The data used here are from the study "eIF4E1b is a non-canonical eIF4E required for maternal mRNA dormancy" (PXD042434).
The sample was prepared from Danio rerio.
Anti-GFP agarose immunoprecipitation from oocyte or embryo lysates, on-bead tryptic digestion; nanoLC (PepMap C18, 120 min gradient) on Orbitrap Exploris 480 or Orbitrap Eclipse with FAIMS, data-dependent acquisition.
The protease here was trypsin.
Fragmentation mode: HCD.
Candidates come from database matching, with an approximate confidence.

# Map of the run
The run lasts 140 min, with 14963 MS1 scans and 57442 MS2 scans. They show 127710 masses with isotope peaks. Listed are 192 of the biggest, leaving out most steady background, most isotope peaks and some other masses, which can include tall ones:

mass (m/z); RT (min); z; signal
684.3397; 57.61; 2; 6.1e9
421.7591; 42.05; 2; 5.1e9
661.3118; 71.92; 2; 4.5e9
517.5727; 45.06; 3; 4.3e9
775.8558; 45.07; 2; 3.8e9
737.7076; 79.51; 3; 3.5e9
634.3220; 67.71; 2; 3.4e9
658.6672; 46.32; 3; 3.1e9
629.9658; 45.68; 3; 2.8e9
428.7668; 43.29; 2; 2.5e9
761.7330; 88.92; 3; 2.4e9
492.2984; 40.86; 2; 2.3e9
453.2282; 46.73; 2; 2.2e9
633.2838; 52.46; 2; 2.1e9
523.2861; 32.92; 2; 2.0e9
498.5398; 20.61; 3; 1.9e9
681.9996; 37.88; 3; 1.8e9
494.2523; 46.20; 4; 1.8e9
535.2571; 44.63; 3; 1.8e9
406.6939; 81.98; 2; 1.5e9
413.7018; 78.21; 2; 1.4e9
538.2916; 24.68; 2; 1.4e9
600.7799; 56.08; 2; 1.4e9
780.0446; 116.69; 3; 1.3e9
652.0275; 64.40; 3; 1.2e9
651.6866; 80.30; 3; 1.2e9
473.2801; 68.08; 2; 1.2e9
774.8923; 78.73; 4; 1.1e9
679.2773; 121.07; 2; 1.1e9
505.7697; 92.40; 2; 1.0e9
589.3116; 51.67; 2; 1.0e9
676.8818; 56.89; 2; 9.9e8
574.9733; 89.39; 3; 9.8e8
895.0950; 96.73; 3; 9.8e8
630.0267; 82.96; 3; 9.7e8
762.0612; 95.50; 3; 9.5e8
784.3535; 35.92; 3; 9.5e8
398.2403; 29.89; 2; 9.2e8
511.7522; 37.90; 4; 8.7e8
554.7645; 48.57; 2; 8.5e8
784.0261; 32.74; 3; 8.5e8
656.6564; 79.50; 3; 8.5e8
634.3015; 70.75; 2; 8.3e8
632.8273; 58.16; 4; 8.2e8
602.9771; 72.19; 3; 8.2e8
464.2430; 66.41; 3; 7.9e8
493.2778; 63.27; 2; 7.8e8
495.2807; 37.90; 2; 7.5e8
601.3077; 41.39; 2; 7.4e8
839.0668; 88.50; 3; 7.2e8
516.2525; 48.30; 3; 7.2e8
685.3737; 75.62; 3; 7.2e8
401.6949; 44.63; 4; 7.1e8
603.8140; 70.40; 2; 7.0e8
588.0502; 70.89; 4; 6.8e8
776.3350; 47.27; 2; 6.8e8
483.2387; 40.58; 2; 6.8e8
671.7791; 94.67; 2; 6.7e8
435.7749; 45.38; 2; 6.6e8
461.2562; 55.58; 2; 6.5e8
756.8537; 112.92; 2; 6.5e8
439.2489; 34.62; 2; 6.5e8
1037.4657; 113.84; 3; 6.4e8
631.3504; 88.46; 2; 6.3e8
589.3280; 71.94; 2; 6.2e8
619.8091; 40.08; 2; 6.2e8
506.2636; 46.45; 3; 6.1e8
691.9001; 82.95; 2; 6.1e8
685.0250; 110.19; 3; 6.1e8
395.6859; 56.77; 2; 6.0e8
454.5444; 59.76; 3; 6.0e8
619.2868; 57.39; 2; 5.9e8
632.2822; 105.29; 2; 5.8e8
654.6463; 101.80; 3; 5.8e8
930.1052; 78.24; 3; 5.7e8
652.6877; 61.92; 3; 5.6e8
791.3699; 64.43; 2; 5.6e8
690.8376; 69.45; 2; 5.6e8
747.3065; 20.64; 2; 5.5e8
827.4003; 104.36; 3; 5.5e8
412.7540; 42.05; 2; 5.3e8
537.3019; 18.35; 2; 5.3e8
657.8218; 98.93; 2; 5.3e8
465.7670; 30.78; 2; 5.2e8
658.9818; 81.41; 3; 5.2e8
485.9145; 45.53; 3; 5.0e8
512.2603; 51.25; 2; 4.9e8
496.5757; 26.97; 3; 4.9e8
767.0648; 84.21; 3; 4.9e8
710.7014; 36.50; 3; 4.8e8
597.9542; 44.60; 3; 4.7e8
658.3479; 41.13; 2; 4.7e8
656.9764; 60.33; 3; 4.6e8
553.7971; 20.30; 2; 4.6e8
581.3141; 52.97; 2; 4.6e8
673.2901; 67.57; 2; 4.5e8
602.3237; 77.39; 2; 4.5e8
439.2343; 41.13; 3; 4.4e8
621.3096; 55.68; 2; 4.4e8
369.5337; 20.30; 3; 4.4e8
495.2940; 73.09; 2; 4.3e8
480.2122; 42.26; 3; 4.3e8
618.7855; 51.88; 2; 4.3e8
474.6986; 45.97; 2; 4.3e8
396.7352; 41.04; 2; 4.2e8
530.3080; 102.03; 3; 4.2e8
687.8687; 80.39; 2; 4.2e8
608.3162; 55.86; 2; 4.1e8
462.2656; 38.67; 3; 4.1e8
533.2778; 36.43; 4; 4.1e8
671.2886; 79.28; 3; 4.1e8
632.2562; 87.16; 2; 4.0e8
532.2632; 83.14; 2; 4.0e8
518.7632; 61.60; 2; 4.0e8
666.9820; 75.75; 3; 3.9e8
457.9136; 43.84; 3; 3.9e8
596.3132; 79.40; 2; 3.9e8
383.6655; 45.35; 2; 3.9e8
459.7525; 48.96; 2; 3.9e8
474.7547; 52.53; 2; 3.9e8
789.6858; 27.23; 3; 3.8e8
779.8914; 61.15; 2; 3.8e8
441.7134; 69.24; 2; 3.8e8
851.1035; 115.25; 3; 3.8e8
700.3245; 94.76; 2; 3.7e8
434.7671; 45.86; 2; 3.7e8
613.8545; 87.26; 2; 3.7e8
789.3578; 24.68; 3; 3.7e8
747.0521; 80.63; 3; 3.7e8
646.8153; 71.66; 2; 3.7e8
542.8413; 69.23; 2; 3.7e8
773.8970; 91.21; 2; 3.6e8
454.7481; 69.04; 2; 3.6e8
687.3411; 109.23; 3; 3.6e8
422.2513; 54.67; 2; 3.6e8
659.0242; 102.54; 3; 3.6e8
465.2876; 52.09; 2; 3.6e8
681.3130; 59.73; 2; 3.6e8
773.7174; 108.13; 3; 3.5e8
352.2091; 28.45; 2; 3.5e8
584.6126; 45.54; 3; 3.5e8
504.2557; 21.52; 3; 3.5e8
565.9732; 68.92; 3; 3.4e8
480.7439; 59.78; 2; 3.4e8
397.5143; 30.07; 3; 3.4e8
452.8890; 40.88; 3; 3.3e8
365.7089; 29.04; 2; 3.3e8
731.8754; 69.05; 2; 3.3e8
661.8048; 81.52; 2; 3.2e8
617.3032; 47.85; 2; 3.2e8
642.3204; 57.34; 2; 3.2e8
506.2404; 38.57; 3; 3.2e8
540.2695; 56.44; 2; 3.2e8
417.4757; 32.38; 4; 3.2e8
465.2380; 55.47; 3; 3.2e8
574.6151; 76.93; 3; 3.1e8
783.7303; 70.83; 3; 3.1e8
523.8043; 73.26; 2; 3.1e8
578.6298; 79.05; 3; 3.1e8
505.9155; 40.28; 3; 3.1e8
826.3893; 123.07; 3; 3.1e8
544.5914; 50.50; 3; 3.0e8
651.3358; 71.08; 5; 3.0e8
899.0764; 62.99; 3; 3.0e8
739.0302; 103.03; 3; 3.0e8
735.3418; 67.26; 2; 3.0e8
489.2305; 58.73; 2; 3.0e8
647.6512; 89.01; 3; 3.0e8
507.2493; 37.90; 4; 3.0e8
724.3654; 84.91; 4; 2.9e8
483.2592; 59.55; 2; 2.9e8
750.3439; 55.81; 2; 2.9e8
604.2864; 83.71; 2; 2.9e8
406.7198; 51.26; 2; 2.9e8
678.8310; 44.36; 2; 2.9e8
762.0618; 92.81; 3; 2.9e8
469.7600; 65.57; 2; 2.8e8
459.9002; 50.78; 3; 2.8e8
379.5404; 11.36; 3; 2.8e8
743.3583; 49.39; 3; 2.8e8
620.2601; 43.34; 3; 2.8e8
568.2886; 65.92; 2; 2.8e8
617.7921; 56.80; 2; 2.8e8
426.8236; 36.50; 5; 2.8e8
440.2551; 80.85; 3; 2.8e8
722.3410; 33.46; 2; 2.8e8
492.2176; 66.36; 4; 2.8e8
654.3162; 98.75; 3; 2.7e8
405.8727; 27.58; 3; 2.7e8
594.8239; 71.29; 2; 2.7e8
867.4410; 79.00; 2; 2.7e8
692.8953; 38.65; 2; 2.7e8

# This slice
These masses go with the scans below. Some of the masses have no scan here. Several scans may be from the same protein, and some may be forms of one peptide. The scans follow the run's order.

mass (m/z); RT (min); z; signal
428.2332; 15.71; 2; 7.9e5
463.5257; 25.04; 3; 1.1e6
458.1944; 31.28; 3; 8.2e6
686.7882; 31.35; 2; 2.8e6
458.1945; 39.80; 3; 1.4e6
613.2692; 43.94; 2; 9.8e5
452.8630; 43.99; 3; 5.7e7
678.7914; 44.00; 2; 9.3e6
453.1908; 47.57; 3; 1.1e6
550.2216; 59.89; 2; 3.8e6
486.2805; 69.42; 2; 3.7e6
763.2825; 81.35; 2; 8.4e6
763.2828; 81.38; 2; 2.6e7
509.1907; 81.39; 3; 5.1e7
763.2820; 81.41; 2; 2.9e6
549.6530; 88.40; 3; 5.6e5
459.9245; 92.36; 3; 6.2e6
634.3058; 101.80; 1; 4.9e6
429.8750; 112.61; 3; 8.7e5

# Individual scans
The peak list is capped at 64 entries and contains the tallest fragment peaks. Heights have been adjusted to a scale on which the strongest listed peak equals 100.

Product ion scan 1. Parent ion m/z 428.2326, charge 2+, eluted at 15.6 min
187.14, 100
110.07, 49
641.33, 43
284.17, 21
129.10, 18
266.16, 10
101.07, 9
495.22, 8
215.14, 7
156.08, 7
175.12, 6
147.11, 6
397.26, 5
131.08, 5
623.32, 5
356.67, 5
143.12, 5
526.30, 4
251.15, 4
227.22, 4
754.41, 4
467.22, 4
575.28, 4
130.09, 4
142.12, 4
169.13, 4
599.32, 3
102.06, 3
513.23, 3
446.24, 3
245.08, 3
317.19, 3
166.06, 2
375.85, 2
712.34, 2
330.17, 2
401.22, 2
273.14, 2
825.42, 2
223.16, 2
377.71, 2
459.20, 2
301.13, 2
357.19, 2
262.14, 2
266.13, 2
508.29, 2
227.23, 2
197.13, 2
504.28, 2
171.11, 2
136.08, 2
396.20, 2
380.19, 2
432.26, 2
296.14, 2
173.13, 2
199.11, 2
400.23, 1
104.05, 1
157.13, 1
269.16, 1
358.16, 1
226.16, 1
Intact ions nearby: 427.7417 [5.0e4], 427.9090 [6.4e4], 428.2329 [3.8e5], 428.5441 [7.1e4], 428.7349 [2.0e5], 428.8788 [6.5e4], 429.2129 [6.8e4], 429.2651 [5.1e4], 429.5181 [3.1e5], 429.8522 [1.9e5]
Match: TIDQ[+0.9840]IHK [99%]
Assigned peaks: 187.14 a2, 110.07 imm H, 641.33 y5, 284.17 y2, 129.10 y1-H2O, 266.16 y2-H2O, 495.22 internal DQ[+0.9840]IH, 215.14 b2, 147.11 y1, 397.26 y3, 623.32 y5-H2O, 526.30 y4, 251.15 internal IH, 754.41 y6, 130.09 y1-NH3, 245.08 internal DQ[+0.9840], 330.17 b3, 223.16 internal IH-CO, 377.71 y6++, 508.29 y4-H2O, 197.13 b2-H2O, 380.19 internal Q[+0.9840]IH, 358.16 internal IDQ[+0.9840]

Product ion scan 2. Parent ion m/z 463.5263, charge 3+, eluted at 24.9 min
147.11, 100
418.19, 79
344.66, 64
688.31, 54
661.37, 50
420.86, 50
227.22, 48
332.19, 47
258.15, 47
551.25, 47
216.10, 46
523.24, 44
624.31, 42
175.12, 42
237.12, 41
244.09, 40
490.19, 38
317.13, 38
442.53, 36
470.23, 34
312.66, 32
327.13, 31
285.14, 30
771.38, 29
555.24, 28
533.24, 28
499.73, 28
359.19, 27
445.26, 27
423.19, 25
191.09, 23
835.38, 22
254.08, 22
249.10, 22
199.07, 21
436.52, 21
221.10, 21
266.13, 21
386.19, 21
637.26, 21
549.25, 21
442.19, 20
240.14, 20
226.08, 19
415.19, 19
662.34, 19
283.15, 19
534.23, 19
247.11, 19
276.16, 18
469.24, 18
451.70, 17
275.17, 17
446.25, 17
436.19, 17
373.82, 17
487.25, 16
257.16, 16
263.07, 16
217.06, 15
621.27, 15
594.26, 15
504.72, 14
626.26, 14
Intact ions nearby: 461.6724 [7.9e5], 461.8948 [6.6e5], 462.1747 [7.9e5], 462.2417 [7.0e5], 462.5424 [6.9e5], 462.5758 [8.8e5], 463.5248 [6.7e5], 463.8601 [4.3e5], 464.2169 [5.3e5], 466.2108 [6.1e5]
Match: M[+15.9949]DQYFHQM[+15.9949]EK [99%]
Assigned peaks: 147.11 y1, 418.19 y6++, 344.66 y5++, 688.31 y5, 258.15 y2-H2O, 551.25 y4, 624.31 y5-CH4SO, 490.19 b4-CH4SO, 312.66 y5-CH4SO++, 327.13 b3-CH4SO, 771.38 y6-CH4SO, 555.24 y8-NH3++, 533.24 y4-H2O, 499.73 y7++, 359.19 y3-CH4SO, 423.19 y3, 835.38 y6, 199.07 b2-CH4SO, 386.19 y6-CH4SO++, 637.26 b5-CH4SO, 442.19 precursor-CH4SO+++, 534.23 y4-NH3, 276.16 y2, 487.25 y4-CH4SO, 263.07 b2, 621.27 y9++

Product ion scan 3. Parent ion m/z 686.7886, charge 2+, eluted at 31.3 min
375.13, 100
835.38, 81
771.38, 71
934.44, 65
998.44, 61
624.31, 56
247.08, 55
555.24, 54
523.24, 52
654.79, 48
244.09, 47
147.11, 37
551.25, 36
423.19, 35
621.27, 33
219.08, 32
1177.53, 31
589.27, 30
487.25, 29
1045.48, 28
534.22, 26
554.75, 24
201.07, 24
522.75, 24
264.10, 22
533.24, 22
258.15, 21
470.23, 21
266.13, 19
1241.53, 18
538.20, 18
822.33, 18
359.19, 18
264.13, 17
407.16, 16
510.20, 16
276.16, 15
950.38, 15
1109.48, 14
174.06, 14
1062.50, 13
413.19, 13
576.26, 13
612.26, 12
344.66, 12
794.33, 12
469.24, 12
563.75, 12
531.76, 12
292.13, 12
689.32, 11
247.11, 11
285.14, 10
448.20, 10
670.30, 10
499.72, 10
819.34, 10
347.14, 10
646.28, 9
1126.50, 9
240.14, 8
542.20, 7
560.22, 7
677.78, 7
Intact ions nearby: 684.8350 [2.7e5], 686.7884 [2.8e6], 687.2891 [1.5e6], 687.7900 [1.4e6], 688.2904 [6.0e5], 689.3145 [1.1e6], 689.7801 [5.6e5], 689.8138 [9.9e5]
Relative to scan 2, the neutral mass is about 15.99 Da lighter. The peaks in common include that scan's y1, y2, y3, y4, y5++, y6, y7++ and y9++. Shifted by that mass: scan 2's b2 to 247.08.
Match: MDQYFHQM[+15.9949]EK [99%]
Assigned peaks: 375.13 b3, 835.38 y6, 771.38 y6-CH4SO, 934.44 y7-CH4SO, 998.44 y7, 624.31 y5-CH4SO, 247.08 b2, 555.24 y8-NH3++, 654.79 precursor-CH4SO++, 244.09 internal DQ, 147.11 y1, 551.25 y4, 423.19 y3, 621.27 y9++, 219.08 a2, 1177.53 y9-CH4SO, 589.27 y9-CH4SO++, 487.25 y4-CH4SO, 534.22 y4-NH3, 554.75 y8-H2O++, 533.24 y4-H2O, 258.15 y2-H2O, 266.13 internal HQ, 1241.53 y9, 538.20 b4, 822.33 b6, 359.19 y3-CH4SO, 264.13 internal QY-CO, 407.16 internal DQY, 510.20 a4, 276.16 y2, 950.38 b7, 1109.48 y8-NH3, 1062.50 y8-CH4SO, 413.19 internal FHQ, 576.26 internal QYFH, 612.26 y9-H2O++, 344.66 y5++, 794.33 a6, 563.75 y8++, 531.76 y8-CH4SO++, 292.13 internal QY, 285.14 internal FH, 448.20 internal YFH, 670.30 y5-H2O, 499.72 y7++, 347.14 a3, 1126.50 y8, 542.20 internal HQM[+15.9949]E, 677.78 precursor-H2O++

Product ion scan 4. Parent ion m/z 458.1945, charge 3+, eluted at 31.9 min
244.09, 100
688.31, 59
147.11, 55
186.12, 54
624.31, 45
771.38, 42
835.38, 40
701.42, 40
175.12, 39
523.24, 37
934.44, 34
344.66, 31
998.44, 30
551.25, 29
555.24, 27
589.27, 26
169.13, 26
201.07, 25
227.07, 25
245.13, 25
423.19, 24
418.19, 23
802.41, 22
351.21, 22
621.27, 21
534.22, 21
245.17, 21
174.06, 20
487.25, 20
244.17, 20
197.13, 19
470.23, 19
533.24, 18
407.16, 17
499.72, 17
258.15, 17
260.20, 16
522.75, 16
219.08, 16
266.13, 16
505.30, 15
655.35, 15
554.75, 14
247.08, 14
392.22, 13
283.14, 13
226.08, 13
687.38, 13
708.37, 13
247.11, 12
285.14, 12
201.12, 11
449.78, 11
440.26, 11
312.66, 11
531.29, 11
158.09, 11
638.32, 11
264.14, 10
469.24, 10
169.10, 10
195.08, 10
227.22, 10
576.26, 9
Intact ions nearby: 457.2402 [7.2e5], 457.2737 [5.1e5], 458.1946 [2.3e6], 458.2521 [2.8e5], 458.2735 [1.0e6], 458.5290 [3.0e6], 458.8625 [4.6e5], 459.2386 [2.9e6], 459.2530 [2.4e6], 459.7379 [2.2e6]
Same neutral mass as scan 3, in a different charge state. The peaks in common include that scan's y1, y3, y4, y5++, y6, y7, y7++ and y9++.
Match: MDQYFHQM[+15.9949]EK [99%]
Assigned peaks: 688.31 y5, 147.11 y1, 624.31 y5-CH4SO, 771.38 y6-CH4SO, 835.38 y6, 934.44 y7-CH4SO, 344.66 y5++, 998.44 y7, 551.25 y4, 555.24 y8-NH3++, 589.27 y9-CH4SO++, 423.19 y3, 418.19 y6++, 621.27 y9++, 534.22 y4-NH3, 487.25 y4-CH4SO, 533.24 y4-H2O, 407.16 internal DQY, 499.72 y7++, 258.15 y2-H2O, 219.08 a2, 554.75 y8-H2O++, 247.08 b2, 312.66 y5-CH4SO++, 576.26 internal QYFH

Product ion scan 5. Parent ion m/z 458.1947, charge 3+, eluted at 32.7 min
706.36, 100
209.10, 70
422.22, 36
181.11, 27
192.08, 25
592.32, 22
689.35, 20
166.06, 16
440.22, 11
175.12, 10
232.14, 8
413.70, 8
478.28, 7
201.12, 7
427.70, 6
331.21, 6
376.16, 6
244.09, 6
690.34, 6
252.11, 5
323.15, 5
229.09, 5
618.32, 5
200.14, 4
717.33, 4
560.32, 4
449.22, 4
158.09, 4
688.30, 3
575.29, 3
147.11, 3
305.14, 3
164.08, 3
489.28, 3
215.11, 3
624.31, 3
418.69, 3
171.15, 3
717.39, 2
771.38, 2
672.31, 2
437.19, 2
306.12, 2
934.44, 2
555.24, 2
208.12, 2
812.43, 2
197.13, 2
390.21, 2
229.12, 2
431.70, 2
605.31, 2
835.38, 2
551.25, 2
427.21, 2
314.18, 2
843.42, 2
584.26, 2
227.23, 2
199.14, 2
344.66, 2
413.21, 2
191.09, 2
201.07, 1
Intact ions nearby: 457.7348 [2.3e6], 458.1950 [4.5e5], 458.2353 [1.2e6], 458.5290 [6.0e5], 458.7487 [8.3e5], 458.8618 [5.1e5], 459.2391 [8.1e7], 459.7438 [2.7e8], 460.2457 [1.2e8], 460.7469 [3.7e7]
The same neutral mass as scan 3, in a different charge state. Recurring here: scan 3's y1, y4, y5++ and y6.
Match: MDQYFHQM[+15.9949]EK [90%]
Assigned peaks: 688.30 y5, 147.11 y1, 624.31 y5-CH4SO, 771.38 y6-CH4SO, 934.44 y7-CH4SO, 555.24 y8-NH3++, 835.38 y6, 551.25 y4, 344.66 y5++

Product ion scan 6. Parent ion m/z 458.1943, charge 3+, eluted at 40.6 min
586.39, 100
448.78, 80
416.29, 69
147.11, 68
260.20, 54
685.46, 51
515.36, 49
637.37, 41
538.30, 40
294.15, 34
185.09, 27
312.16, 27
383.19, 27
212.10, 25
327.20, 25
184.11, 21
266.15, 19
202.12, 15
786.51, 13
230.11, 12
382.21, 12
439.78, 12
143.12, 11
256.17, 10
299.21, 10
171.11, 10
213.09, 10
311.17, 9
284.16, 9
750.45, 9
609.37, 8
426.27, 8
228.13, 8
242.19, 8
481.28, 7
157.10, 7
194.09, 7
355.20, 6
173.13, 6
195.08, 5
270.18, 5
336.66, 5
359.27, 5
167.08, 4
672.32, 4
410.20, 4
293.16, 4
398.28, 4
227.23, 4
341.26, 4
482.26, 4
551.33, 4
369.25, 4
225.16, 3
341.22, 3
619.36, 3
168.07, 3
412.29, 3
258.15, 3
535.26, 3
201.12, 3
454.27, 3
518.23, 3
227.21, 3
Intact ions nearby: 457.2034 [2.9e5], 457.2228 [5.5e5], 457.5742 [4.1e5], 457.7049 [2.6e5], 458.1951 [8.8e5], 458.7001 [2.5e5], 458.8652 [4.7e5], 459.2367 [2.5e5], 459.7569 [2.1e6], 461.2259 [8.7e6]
Compared with scan 2, the neutral mass is about 16.00 Da lighter. Shared peaks include scan 2's y1. Shifted by that mass, divided by the ion's charge: scan 2's y4 to 535.26, y5 to 672.32, y5++ to 336.66, y6++ to 410.20.
Match: M[+15.9949]DQYFHQMEK [90%]
Assigned peaks: 147.11 y1, 336.66 y5++, 672.32 y5, 410.20 y6++, 258.15 y2-H2O, 535.26 y4, 518.23 y4-NH3

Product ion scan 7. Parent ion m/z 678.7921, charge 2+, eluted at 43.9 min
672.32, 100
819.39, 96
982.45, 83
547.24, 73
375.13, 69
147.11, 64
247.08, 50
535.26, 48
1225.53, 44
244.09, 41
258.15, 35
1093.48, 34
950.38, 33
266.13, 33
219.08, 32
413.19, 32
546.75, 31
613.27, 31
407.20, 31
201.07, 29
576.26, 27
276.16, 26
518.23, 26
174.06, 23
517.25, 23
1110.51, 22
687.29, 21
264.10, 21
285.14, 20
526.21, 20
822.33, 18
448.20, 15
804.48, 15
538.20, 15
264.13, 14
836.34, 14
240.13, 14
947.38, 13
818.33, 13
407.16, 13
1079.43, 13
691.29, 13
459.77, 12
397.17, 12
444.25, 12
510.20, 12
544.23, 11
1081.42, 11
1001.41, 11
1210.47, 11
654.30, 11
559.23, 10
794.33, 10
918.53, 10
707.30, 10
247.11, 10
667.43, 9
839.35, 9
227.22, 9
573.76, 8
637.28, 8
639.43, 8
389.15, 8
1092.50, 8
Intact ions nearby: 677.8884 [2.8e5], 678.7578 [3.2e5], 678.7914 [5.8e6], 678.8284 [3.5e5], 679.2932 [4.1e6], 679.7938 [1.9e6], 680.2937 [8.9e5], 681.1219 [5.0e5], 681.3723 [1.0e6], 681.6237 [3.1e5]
Against scan 6, this peptide measures about 15.99 Da lighter. Shared peaks include scan 6's y1, y4 and y5.
Match: MDQYFHQMEK [99%]
Assigned peaks: 672.32 y5, 819.39 y6, 982.45 y7, 547.24 y8-NH3++, 375.13 b3, 147.11 y1, 247.08 b2, 535.26 y4, 1225.53 y9, 244.09 internal DQ, 258.15 y2-H2O, 1093.48 y8-NH3, 950.38 b7, 266.13 internal HQ, 219.08 a2, 413.19 internal FHQ, 546.75 y8-H2O++, 613.27 y9++, 407.20 y3, 576.26 internal QYFH, 276.16 y2, 518.23 y4-NH3, 517.25 y4-H2O, 1110.51 y8, 285.14 internal FH, 526.21 internal HQME, 822.33 b6, 448.20 internal YFH, 538.20 b4, 407.16 internal DQY, 397.17 internal HQM, 510.20 a4, 544.23 internal FHQM, 1081.42 b8, 1210.47 b9, 654.30 y5-H2O, 794.33 a6, 389.15 internal QME, 1092.50 y8-H2O

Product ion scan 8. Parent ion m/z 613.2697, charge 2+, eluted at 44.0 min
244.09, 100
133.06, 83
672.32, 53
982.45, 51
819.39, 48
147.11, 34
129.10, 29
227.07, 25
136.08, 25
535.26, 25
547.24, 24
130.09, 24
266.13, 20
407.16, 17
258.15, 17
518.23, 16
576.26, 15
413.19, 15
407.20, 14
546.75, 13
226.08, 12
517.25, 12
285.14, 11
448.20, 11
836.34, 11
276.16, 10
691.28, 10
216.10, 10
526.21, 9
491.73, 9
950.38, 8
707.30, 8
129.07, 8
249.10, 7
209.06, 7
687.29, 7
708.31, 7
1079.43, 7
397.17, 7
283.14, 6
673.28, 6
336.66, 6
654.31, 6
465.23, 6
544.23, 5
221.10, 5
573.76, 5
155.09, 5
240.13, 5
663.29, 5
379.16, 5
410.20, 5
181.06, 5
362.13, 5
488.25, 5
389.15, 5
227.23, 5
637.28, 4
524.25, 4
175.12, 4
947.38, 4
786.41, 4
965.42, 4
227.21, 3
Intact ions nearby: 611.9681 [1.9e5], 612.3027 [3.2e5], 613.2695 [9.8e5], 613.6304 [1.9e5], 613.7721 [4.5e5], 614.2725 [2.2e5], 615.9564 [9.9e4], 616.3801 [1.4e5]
Against scan 7, the neutral mass is about 131.04 Da lighter. The peaks in common include that scan's y1, y2, y3, y4, y5, y6 and y7. Shifted by that mass: scan 7's b3 to 244.09 (b2 here), b4 to 407.16 (b3 here), b6 to 691.28 (b5 here), b8 to 950.38 (b7 here), b9 to 1079.43 (b8 here).
Match: DQYFHQMEK [99%]
Assigned peaks: 244.09 b2, 672.32 y5, 982.45 y7, 819.39 y6, 147.11 y1, 129.10 y1-H2O, 227.07 b2-NH3, 136.08 imm Y, 535.26 y4, 547.24 y8-NH3++, 130.09 y1-NH3, 266.13 internal HQ, 407.16 b3, 258.15 y2-H2O, 518.23 y4-NH3, 576.26 internal QYFH, 413.19 internal FHQ, 407.20 y3, 546.75 y8-H2O++, 226.08 b2-H2O, 517.25 y4-H2O, 285.14 internal FH, 448.20 internal YFH, 276.16 y2, 691.28 b5, 216.10 a2, 526.21 internal HQME, 491.73 y7++, 950.38 b7, 1079.43 b8, 397.17 internal HQM, 673.28 b5-H2O, 336.66 y5++, 654.31 y5-H2O, 663.29 a5, 410.20 y6++, 389.15 b3-H2O, 965.42 y7-NH3

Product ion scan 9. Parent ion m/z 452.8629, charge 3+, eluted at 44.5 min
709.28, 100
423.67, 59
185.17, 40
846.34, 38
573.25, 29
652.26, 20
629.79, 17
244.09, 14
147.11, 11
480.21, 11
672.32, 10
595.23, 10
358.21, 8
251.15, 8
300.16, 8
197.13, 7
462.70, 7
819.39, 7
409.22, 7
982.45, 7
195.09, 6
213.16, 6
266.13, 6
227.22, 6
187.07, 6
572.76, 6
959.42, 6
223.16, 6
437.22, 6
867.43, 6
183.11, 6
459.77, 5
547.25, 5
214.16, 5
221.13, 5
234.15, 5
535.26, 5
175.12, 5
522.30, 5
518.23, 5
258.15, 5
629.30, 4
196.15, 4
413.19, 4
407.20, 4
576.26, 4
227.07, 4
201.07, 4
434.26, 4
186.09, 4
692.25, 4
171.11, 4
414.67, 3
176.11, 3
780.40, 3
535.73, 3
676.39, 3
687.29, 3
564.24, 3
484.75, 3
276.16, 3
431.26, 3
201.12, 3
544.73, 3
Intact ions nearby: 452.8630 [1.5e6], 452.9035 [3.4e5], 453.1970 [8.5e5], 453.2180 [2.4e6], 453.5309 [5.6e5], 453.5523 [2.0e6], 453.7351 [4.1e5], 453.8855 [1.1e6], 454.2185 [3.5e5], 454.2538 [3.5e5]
The same neutral mass as scan 7, at another charge. Shared peaks include scan 7's y1, y2, y3, y4, y5, y6 and y7.
Match: MDQYFHQMEK [90%]
Assigned peaks: 147.11 y1, 672.32 y5, 819.39 y6, 982.45 y7, 547.25 y8-NH3++, 535.26 y4, 518.23 y4-NH3, 258.15 y2-H2O, 407.20 y3, 276.16 y2

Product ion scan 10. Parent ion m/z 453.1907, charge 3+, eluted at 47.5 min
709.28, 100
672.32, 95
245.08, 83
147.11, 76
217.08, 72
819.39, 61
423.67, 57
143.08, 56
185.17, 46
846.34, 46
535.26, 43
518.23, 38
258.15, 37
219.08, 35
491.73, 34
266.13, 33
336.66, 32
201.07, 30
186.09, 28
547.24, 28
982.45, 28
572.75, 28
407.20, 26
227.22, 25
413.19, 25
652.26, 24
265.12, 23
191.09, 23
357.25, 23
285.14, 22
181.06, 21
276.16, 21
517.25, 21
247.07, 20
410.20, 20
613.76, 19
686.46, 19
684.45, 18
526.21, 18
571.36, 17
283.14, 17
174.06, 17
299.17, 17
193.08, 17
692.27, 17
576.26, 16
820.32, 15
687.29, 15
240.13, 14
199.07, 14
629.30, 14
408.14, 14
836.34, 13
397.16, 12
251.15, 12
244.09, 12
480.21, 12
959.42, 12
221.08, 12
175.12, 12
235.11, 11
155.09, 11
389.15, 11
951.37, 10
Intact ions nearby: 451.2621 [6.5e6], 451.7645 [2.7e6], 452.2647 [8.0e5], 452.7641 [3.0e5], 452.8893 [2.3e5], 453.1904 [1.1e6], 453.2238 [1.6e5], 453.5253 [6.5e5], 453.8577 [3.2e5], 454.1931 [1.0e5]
Against scan 7, this peptide measures about 0.98 Da heavier. The peaks in common include that scan's b2, y1, y2, y3, y4, y5, y6 and y7. Shifted by that mass, divided by the ion's charge: that scan's b7 to 951.37, y9++ to 613.76.
Match: MDQ[+0.9840]YFHQMEK [99%]
Assigned peaks: 672.32 y5, 147.11 y1, 819.39 y6, 535.26 y4, 518.23 y4-NH3, 258.15 y2-H2O, 219.08 a2, 491.73 y7++, 336.66 y5++, 547.24 y8-H2O++, 982.45 y7, 407.20 y3, 413.19 internal FHQ, 276.16 y2, 517.25 y4-H2O, 247.07 b2, 410.20 y6++, 613.76 y9++, 526.21 internal HQME, 576.26 internal YFHQ, 408.14 internal DQ[+0.9840]Y, 397.16 internal HQM, 389.15 internal QME, 951.37 b7

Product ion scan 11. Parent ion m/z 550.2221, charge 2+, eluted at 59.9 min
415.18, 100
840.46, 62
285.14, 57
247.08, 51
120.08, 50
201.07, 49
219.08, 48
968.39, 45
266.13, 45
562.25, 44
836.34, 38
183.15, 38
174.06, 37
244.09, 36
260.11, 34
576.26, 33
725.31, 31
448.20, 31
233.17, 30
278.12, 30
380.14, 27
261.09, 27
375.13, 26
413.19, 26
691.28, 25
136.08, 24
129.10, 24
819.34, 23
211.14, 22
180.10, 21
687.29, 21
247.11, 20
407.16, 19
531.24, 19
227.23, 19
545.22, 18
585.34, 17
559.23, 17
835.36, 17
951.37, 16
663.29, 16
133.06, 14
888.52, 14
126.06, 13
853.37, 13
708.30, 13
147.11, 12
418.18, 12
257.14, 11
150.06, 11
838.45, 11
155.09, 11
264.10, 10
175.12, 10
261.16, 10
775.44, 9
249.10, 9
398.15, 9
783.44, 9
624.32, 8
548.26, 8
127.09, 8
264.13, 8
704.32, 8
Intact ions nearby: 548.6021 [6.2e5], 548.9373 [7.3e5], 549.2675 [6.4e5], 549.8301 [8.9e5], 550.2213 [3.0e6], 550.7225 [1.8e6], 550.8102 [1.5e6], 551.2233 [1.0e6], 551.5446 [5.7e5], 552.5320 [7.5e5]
Against scan 9, this peptide measures about 257.14 Da lighter. Moved by the same mass: that scan's y3 to 150.06 (y1 here), y4 to 278.12 (y2 here), y5 to 415.18 (y3 here), y6 to 562.25 (y4 here), y7 to 725.31 (y5 here).
Match: MDQYFHQM [99%]
Assigned peaks: 415.18 y3, 247.08 b2, 120.08 imm F, 219.08 a2, 968.39 y7, 562.25 y4, 836.34 y6-NH3, 260.11 y2-H2O, 576.26 internal QYFH, 725.31 y5, 448.20 internal YFH, 278.12 y2, 261.09 y2-NH3, 375.13 b3, 413.19 internal FHQ, 136.08 imm Y, 407.16 internal DQY, 545.22 y4-NH3, 951.37 y7-NH3, 853.37 y6, 150.06 y1, 398.15 y3-NH3

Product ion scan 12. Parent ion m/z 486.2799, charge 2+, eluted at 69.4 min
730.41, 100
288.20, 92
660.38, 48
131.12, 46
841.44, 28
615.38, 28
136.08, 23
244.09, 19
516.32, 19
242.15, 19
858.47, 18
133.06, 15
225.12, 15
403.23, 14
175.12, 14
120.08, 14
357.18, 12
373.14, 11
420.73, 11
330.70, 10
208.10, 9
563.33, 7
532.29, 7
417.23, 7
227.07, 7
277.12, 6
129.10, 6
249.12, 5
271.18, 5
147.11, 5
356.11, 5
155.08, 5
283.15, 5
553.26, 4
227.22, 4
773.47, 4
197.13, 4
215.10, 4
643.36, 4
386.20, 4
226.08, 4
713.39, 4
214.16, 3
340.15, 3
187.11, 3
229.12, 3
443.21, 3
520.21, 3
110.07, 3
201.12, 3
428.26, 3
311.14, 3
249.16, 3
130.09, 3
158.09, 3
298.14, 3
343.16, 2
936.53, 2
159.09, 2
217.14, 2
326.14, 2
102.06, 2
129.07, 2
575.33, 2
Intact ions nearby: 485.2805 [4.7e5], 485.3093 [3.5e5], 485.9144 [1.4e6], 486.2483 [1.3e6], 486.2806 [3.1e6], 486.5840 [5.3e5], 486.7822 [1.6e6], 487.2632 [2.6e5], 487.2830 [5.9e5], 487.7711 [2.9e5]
Match: LQDVIDLR [50%]; or LQDVLDLR [50%]
The sequence fits with Ile and with Leu.
Assigned peaks (best match): 730.41 y6, 288.20 y2, 841.44 y7-NH3, 615.38 y5, 244.09 internal QD, 516.32 y4, 242.15 b2, 858.47 y7, 225.12 b2-NH3, 403.23 y3, 175.12 y1, 357.18 b3, 420.73 y7-H2O++, 271.18 y2-NH3, 215.10 internal DV, 386.20 y3-NH3, 713.39 y6-NH3, 214.16 a2, 340.15 b3-NH3, 187.11 internal DV-CO, 229.12 internal ID, 443.21 internal DVID, 201.12 internal ID-CO, 158.09 y1-NH3, 343.16 internal QDV

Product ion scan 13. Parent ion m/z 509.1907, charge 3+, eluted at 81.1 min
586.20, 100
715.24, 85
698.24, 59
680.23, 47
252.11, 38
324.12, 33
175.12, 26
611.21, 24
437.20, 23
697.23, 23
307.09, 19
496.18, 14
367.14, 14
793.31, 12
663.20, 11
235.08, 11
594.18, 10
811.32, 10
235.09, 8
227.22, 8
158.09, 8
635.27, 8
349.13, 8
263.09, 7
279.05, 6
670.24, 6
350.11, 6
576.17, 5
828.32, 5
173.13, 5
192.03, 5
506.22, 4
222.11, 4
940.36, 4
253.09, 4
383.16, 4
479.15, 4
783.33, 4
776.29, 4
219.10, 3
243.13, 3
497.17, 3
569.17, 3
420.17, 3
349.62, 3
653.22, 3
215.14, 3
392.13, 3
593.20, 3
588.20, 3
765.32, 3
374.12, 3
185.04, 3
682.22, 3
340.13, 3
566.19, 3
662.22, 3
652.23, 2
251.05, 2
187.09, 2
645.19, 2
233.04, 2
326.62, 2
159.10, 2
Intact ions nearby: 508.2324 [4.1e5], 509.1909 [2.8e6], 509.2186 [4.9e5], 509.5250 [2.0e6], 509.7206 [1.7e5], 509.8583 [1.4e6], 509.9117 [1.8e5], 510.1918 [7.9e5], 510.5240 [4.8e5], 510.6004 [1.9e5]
Match: NHDEDSLEC[+45.9877]LC[+45.9877]R [90%]
Assigned peaks: 586.20 y4, 715.24 y5, 698.24 b6, 680.23 b6-H2O, 252.11 b2, 324.12 y2, 175.12 y1, 611.21 b5, 437.20 y3, 697.23 y5-H2O, 307.09 y2-NH3, 496.18 b4, 367.14 b3, 793.31 b7-H2O, 235.08 b2-NH3, 594.18 b5-NH3, 811.32 b7, 235.09 internal C[+45.9877]L-CO, 158.09 y1-NH3, 349.13 b3-H2O, 263.09 internal C[+45.9877]L, 279.05 internal EC[+45.9877], 670.24 a6, 350.11 b3-NH3, 828.32 y6, 940.36 b8, 253.09 internal HD, 479.15 b4-NH3, 783.33 a7, 219.10 y3++, 243.13 internal LE, 497.17 internal HDED, 569.17 y4-NH3, 420.17 y3-NH3, 349.62 b6++, 215.14 internal LE-CO, 392.13 internal LEC[+45.9877], 593.20 b5-H2O, 374.12 internal LEC[+45.9877]-H2O, 251.05 internal EC[+45.9877]-CO

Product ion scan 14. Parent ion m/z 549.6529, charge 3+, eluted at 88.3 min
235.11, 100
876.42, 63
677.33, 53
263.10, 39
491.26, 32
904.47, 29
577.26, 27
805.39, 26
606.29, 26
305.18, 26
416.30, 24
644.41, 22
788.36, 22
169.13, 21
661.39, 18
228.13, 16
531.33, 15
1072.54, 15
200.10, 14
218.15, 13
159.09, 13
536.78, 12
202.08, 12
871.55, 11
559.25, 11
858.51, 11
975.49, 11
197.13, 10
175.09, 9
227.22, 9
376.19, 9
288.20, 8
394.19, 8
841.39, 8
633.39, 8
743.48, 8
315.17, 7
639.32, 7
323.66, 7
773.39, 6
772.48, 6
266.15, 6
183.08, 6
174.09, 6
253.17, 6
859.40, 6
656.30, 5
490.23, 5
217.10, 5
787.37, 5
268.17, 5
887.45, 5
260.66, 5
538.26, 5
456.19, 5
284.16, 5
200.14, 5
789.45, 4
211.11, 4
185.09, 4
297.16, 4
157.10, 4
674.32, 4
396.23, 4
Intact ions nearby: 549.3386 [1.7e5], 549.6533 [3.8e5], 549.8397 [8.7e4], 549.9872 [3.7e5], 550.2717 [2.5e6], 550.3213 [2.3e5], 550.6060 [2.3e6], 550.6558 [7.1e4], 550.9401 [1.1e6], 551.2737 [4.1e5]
Match: IRFMLQDVLDLRK [99%]
Assigned peaks: 904.47 b7, 416.30 y3, 644.41 y5, 661.39 b5, 531.33 y4, 858.51 y7, 633.39 a5, 743.48 y6, 253.17 b2-NH3, 887.45 b7-NH3, 200.14 y3-NH3++, 789.45 b6
Probably mixed in: DFINSPVAQADWSAK/3 at m/z 550.27, with 218.15 y2, 263.10 b2, 305.18 y3, 376.19 b3, 490.23 b4, 491.26 y4, 577.26 b5, 606.29 y5, 674.32 b6, 677.33 y6, 773.39 b7, 805.39 y7, 876.42 y8, 975.49 y9, 1072.54 y10

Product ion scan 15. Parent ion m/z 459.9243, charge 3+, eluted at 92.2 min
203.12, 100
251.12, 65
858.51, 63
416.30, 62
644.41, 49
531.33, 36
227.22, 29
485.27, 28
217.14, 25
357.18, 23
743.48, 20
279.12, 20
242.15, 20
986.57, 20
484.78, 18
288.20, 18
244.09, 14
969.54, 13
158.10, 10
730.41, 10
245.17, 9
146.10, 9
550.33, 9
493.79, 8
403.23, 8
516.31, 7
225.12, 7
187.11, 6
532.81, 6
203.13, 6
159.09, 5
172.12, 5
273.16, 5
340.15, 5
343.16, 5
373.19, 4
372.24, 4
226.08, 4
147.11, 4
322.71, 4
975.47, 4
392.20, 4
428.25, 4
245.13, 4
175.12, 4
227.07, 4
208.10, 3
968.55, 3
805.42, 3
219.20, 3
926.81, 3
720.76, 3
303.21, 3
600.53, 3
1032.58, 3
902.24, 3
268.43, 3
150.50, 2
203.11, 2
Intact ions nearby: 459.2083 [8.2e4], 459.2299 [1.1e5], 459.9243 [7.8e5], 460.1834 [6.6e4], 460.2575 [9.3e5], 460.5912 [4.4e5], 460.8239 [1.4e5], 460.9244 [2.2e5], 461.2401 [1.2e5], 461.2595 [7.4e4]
Against scan 14, the neutral mass is about 269.19 Da lighter. Shared peaks include that scan's y3, y4, y5, y6 and y7. Shifted by that mass: scan 14's b5 to 392.20 (b3 here).
Match: FMLQDVLDLRK [99%]
Assigned peaks: 251.12 a2, 858.51 y7, 416.30 y3, 644.41 y5, 531.33 y4, 485.27 y8-NH3++, 217.14 internal ML-CO, 357.18 internal LQD, 743.48 y6, 279.12 b2, 242.15 internal LQ, 986.57 y8, 484.78 y8-H2O++, 244.09 internal QD, 969.54 y8-NH3, 550.33 y9++, 493.79 y8++, 343.16 internal QDV, 373.19 internal MLQ, 372.24 y6++, 147.11 y1, 322.71 y5++, 392.20 b3, 245.13 internal ML, 968.55 y8-H2O, 303.21 y2

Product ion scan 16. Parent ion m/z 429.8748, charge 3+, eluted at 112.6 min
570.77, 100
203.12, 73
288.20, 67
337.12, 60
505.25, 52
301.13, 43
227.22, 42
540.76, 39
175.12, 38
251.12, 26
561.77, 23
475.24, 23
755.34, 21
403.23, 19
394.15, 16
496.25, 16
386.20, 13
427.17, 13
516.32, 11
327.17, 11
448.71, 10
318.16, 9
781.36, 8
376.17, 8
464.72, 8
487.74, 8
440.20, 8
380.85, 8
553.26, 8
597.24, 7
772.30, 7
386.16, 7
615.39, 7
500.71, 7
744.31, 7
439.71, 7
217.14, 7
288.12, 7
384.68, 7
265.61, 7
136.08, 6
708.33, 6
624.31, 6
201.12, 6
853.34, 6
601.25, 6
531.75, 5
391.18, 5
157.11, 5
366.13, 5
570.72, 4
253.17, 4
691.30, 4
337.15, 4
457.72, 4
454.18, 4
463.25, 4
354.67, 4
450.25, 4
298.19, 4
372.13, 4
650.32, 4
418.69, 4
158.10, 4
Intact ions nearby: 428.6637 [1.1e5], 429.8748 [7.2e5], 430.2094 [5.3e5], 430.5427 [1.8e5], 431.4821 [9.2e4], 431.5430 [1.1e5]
Match: FMLQDVIDLR with a calcium ion in place of two protons (+37.947 Da); the site is not settled [45%]; or FMLQDVLDLR plus a calcium ion in place of two protons (+37.947 Da), site not determined [45%]
The sequence fits with Ile and with Leu.
Assigned peaks (best match): 570.77 y9++, 288.20 y2, 505.25 y8++, 175.12 y1, 251.12 a2, 561.77 y9-H2O++, 403.23 y3, 496.25 y8-H2O++, 386.20 y3-NH3, 516.32 y4, 448.71 y7++, 376.17 y6-NH3++, 380.85 y9+++, 772.30 b6, 615.39 y5, 744.31 a6, 439.71 y7-H2O++, 384.68 y6++, 157.11 y1-H2O, 366.13 internal D[+37.9469]VI

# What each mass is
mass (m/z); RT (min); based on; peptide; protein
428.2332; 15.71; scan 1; TIDQ[+0.9840]IHK; eif4g1a
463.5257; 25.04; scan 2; M[+15.9949]DQYFHQM[+15.9949]EK; eif4g1a
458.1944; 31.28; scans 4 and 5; MDQYFHQM[+15.9949]EK; eif4g1a
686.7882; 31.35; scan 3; MDQYFHQM[+15.9949]EK; eif4g1a
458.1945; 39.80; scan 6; M[+15.9949]DQYFHQMEK; eif4g1a
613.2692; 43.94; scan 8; DQYFHQMEK; eif4g1a
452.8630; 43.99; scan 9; MDQYFHQMEK; eif4g1a
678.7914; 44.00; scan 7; MDQYFHQMEK; eif4g1a
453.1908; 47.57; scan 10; MDQ[+0.9840]YFHQMEK; eif4g1a
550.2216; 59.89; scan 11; MDQYFHQM; eif4g1a
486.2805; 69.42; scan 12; LQDVIDLR (I or L uncertain); eif4g1a
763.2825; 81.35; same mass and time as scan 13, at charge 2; NHDEDSLEC[+45.9877]LC[+45.9877]R; eif4g1a
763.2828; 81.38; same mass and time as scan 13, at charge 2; NHDEDSLEC[+45.9877]LC[+45.9877]R; eif4g1a
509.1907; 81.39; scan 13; NHDEDSLEC[+45.9877]LC[+45.9877]R; eif4g1a
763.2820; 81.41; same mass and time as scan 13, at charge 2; NHDEDSLEC[+45.9877]LC[+45.9877]R; eif4g1a
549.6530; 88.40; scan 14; IRFMLQDVLDLRK; eif4g1a
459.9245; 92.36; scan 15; FMLQDVLDLRK; eif4g1a
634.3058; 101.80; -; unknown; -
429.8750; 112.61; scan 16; FMLQDVIDLR with a calcium ion in place of two protons (+37.947 Da); the site is not settled (I or L uncertain); eif4g1a

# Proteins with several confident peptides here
- Scans 1, 2, 3, 4, 5, 6, 7, 8, 9, 10, 11, 12, 13, 14, 15 and 16: 9 peptides of Eukaryotic translation initiation factor 4 gamma 1a isoform X1 (eif4g1a, A0A8M3B020). These scans cover residues 949-960, 978-987, 998-1010 and 1024-1030 of its 1640 residues.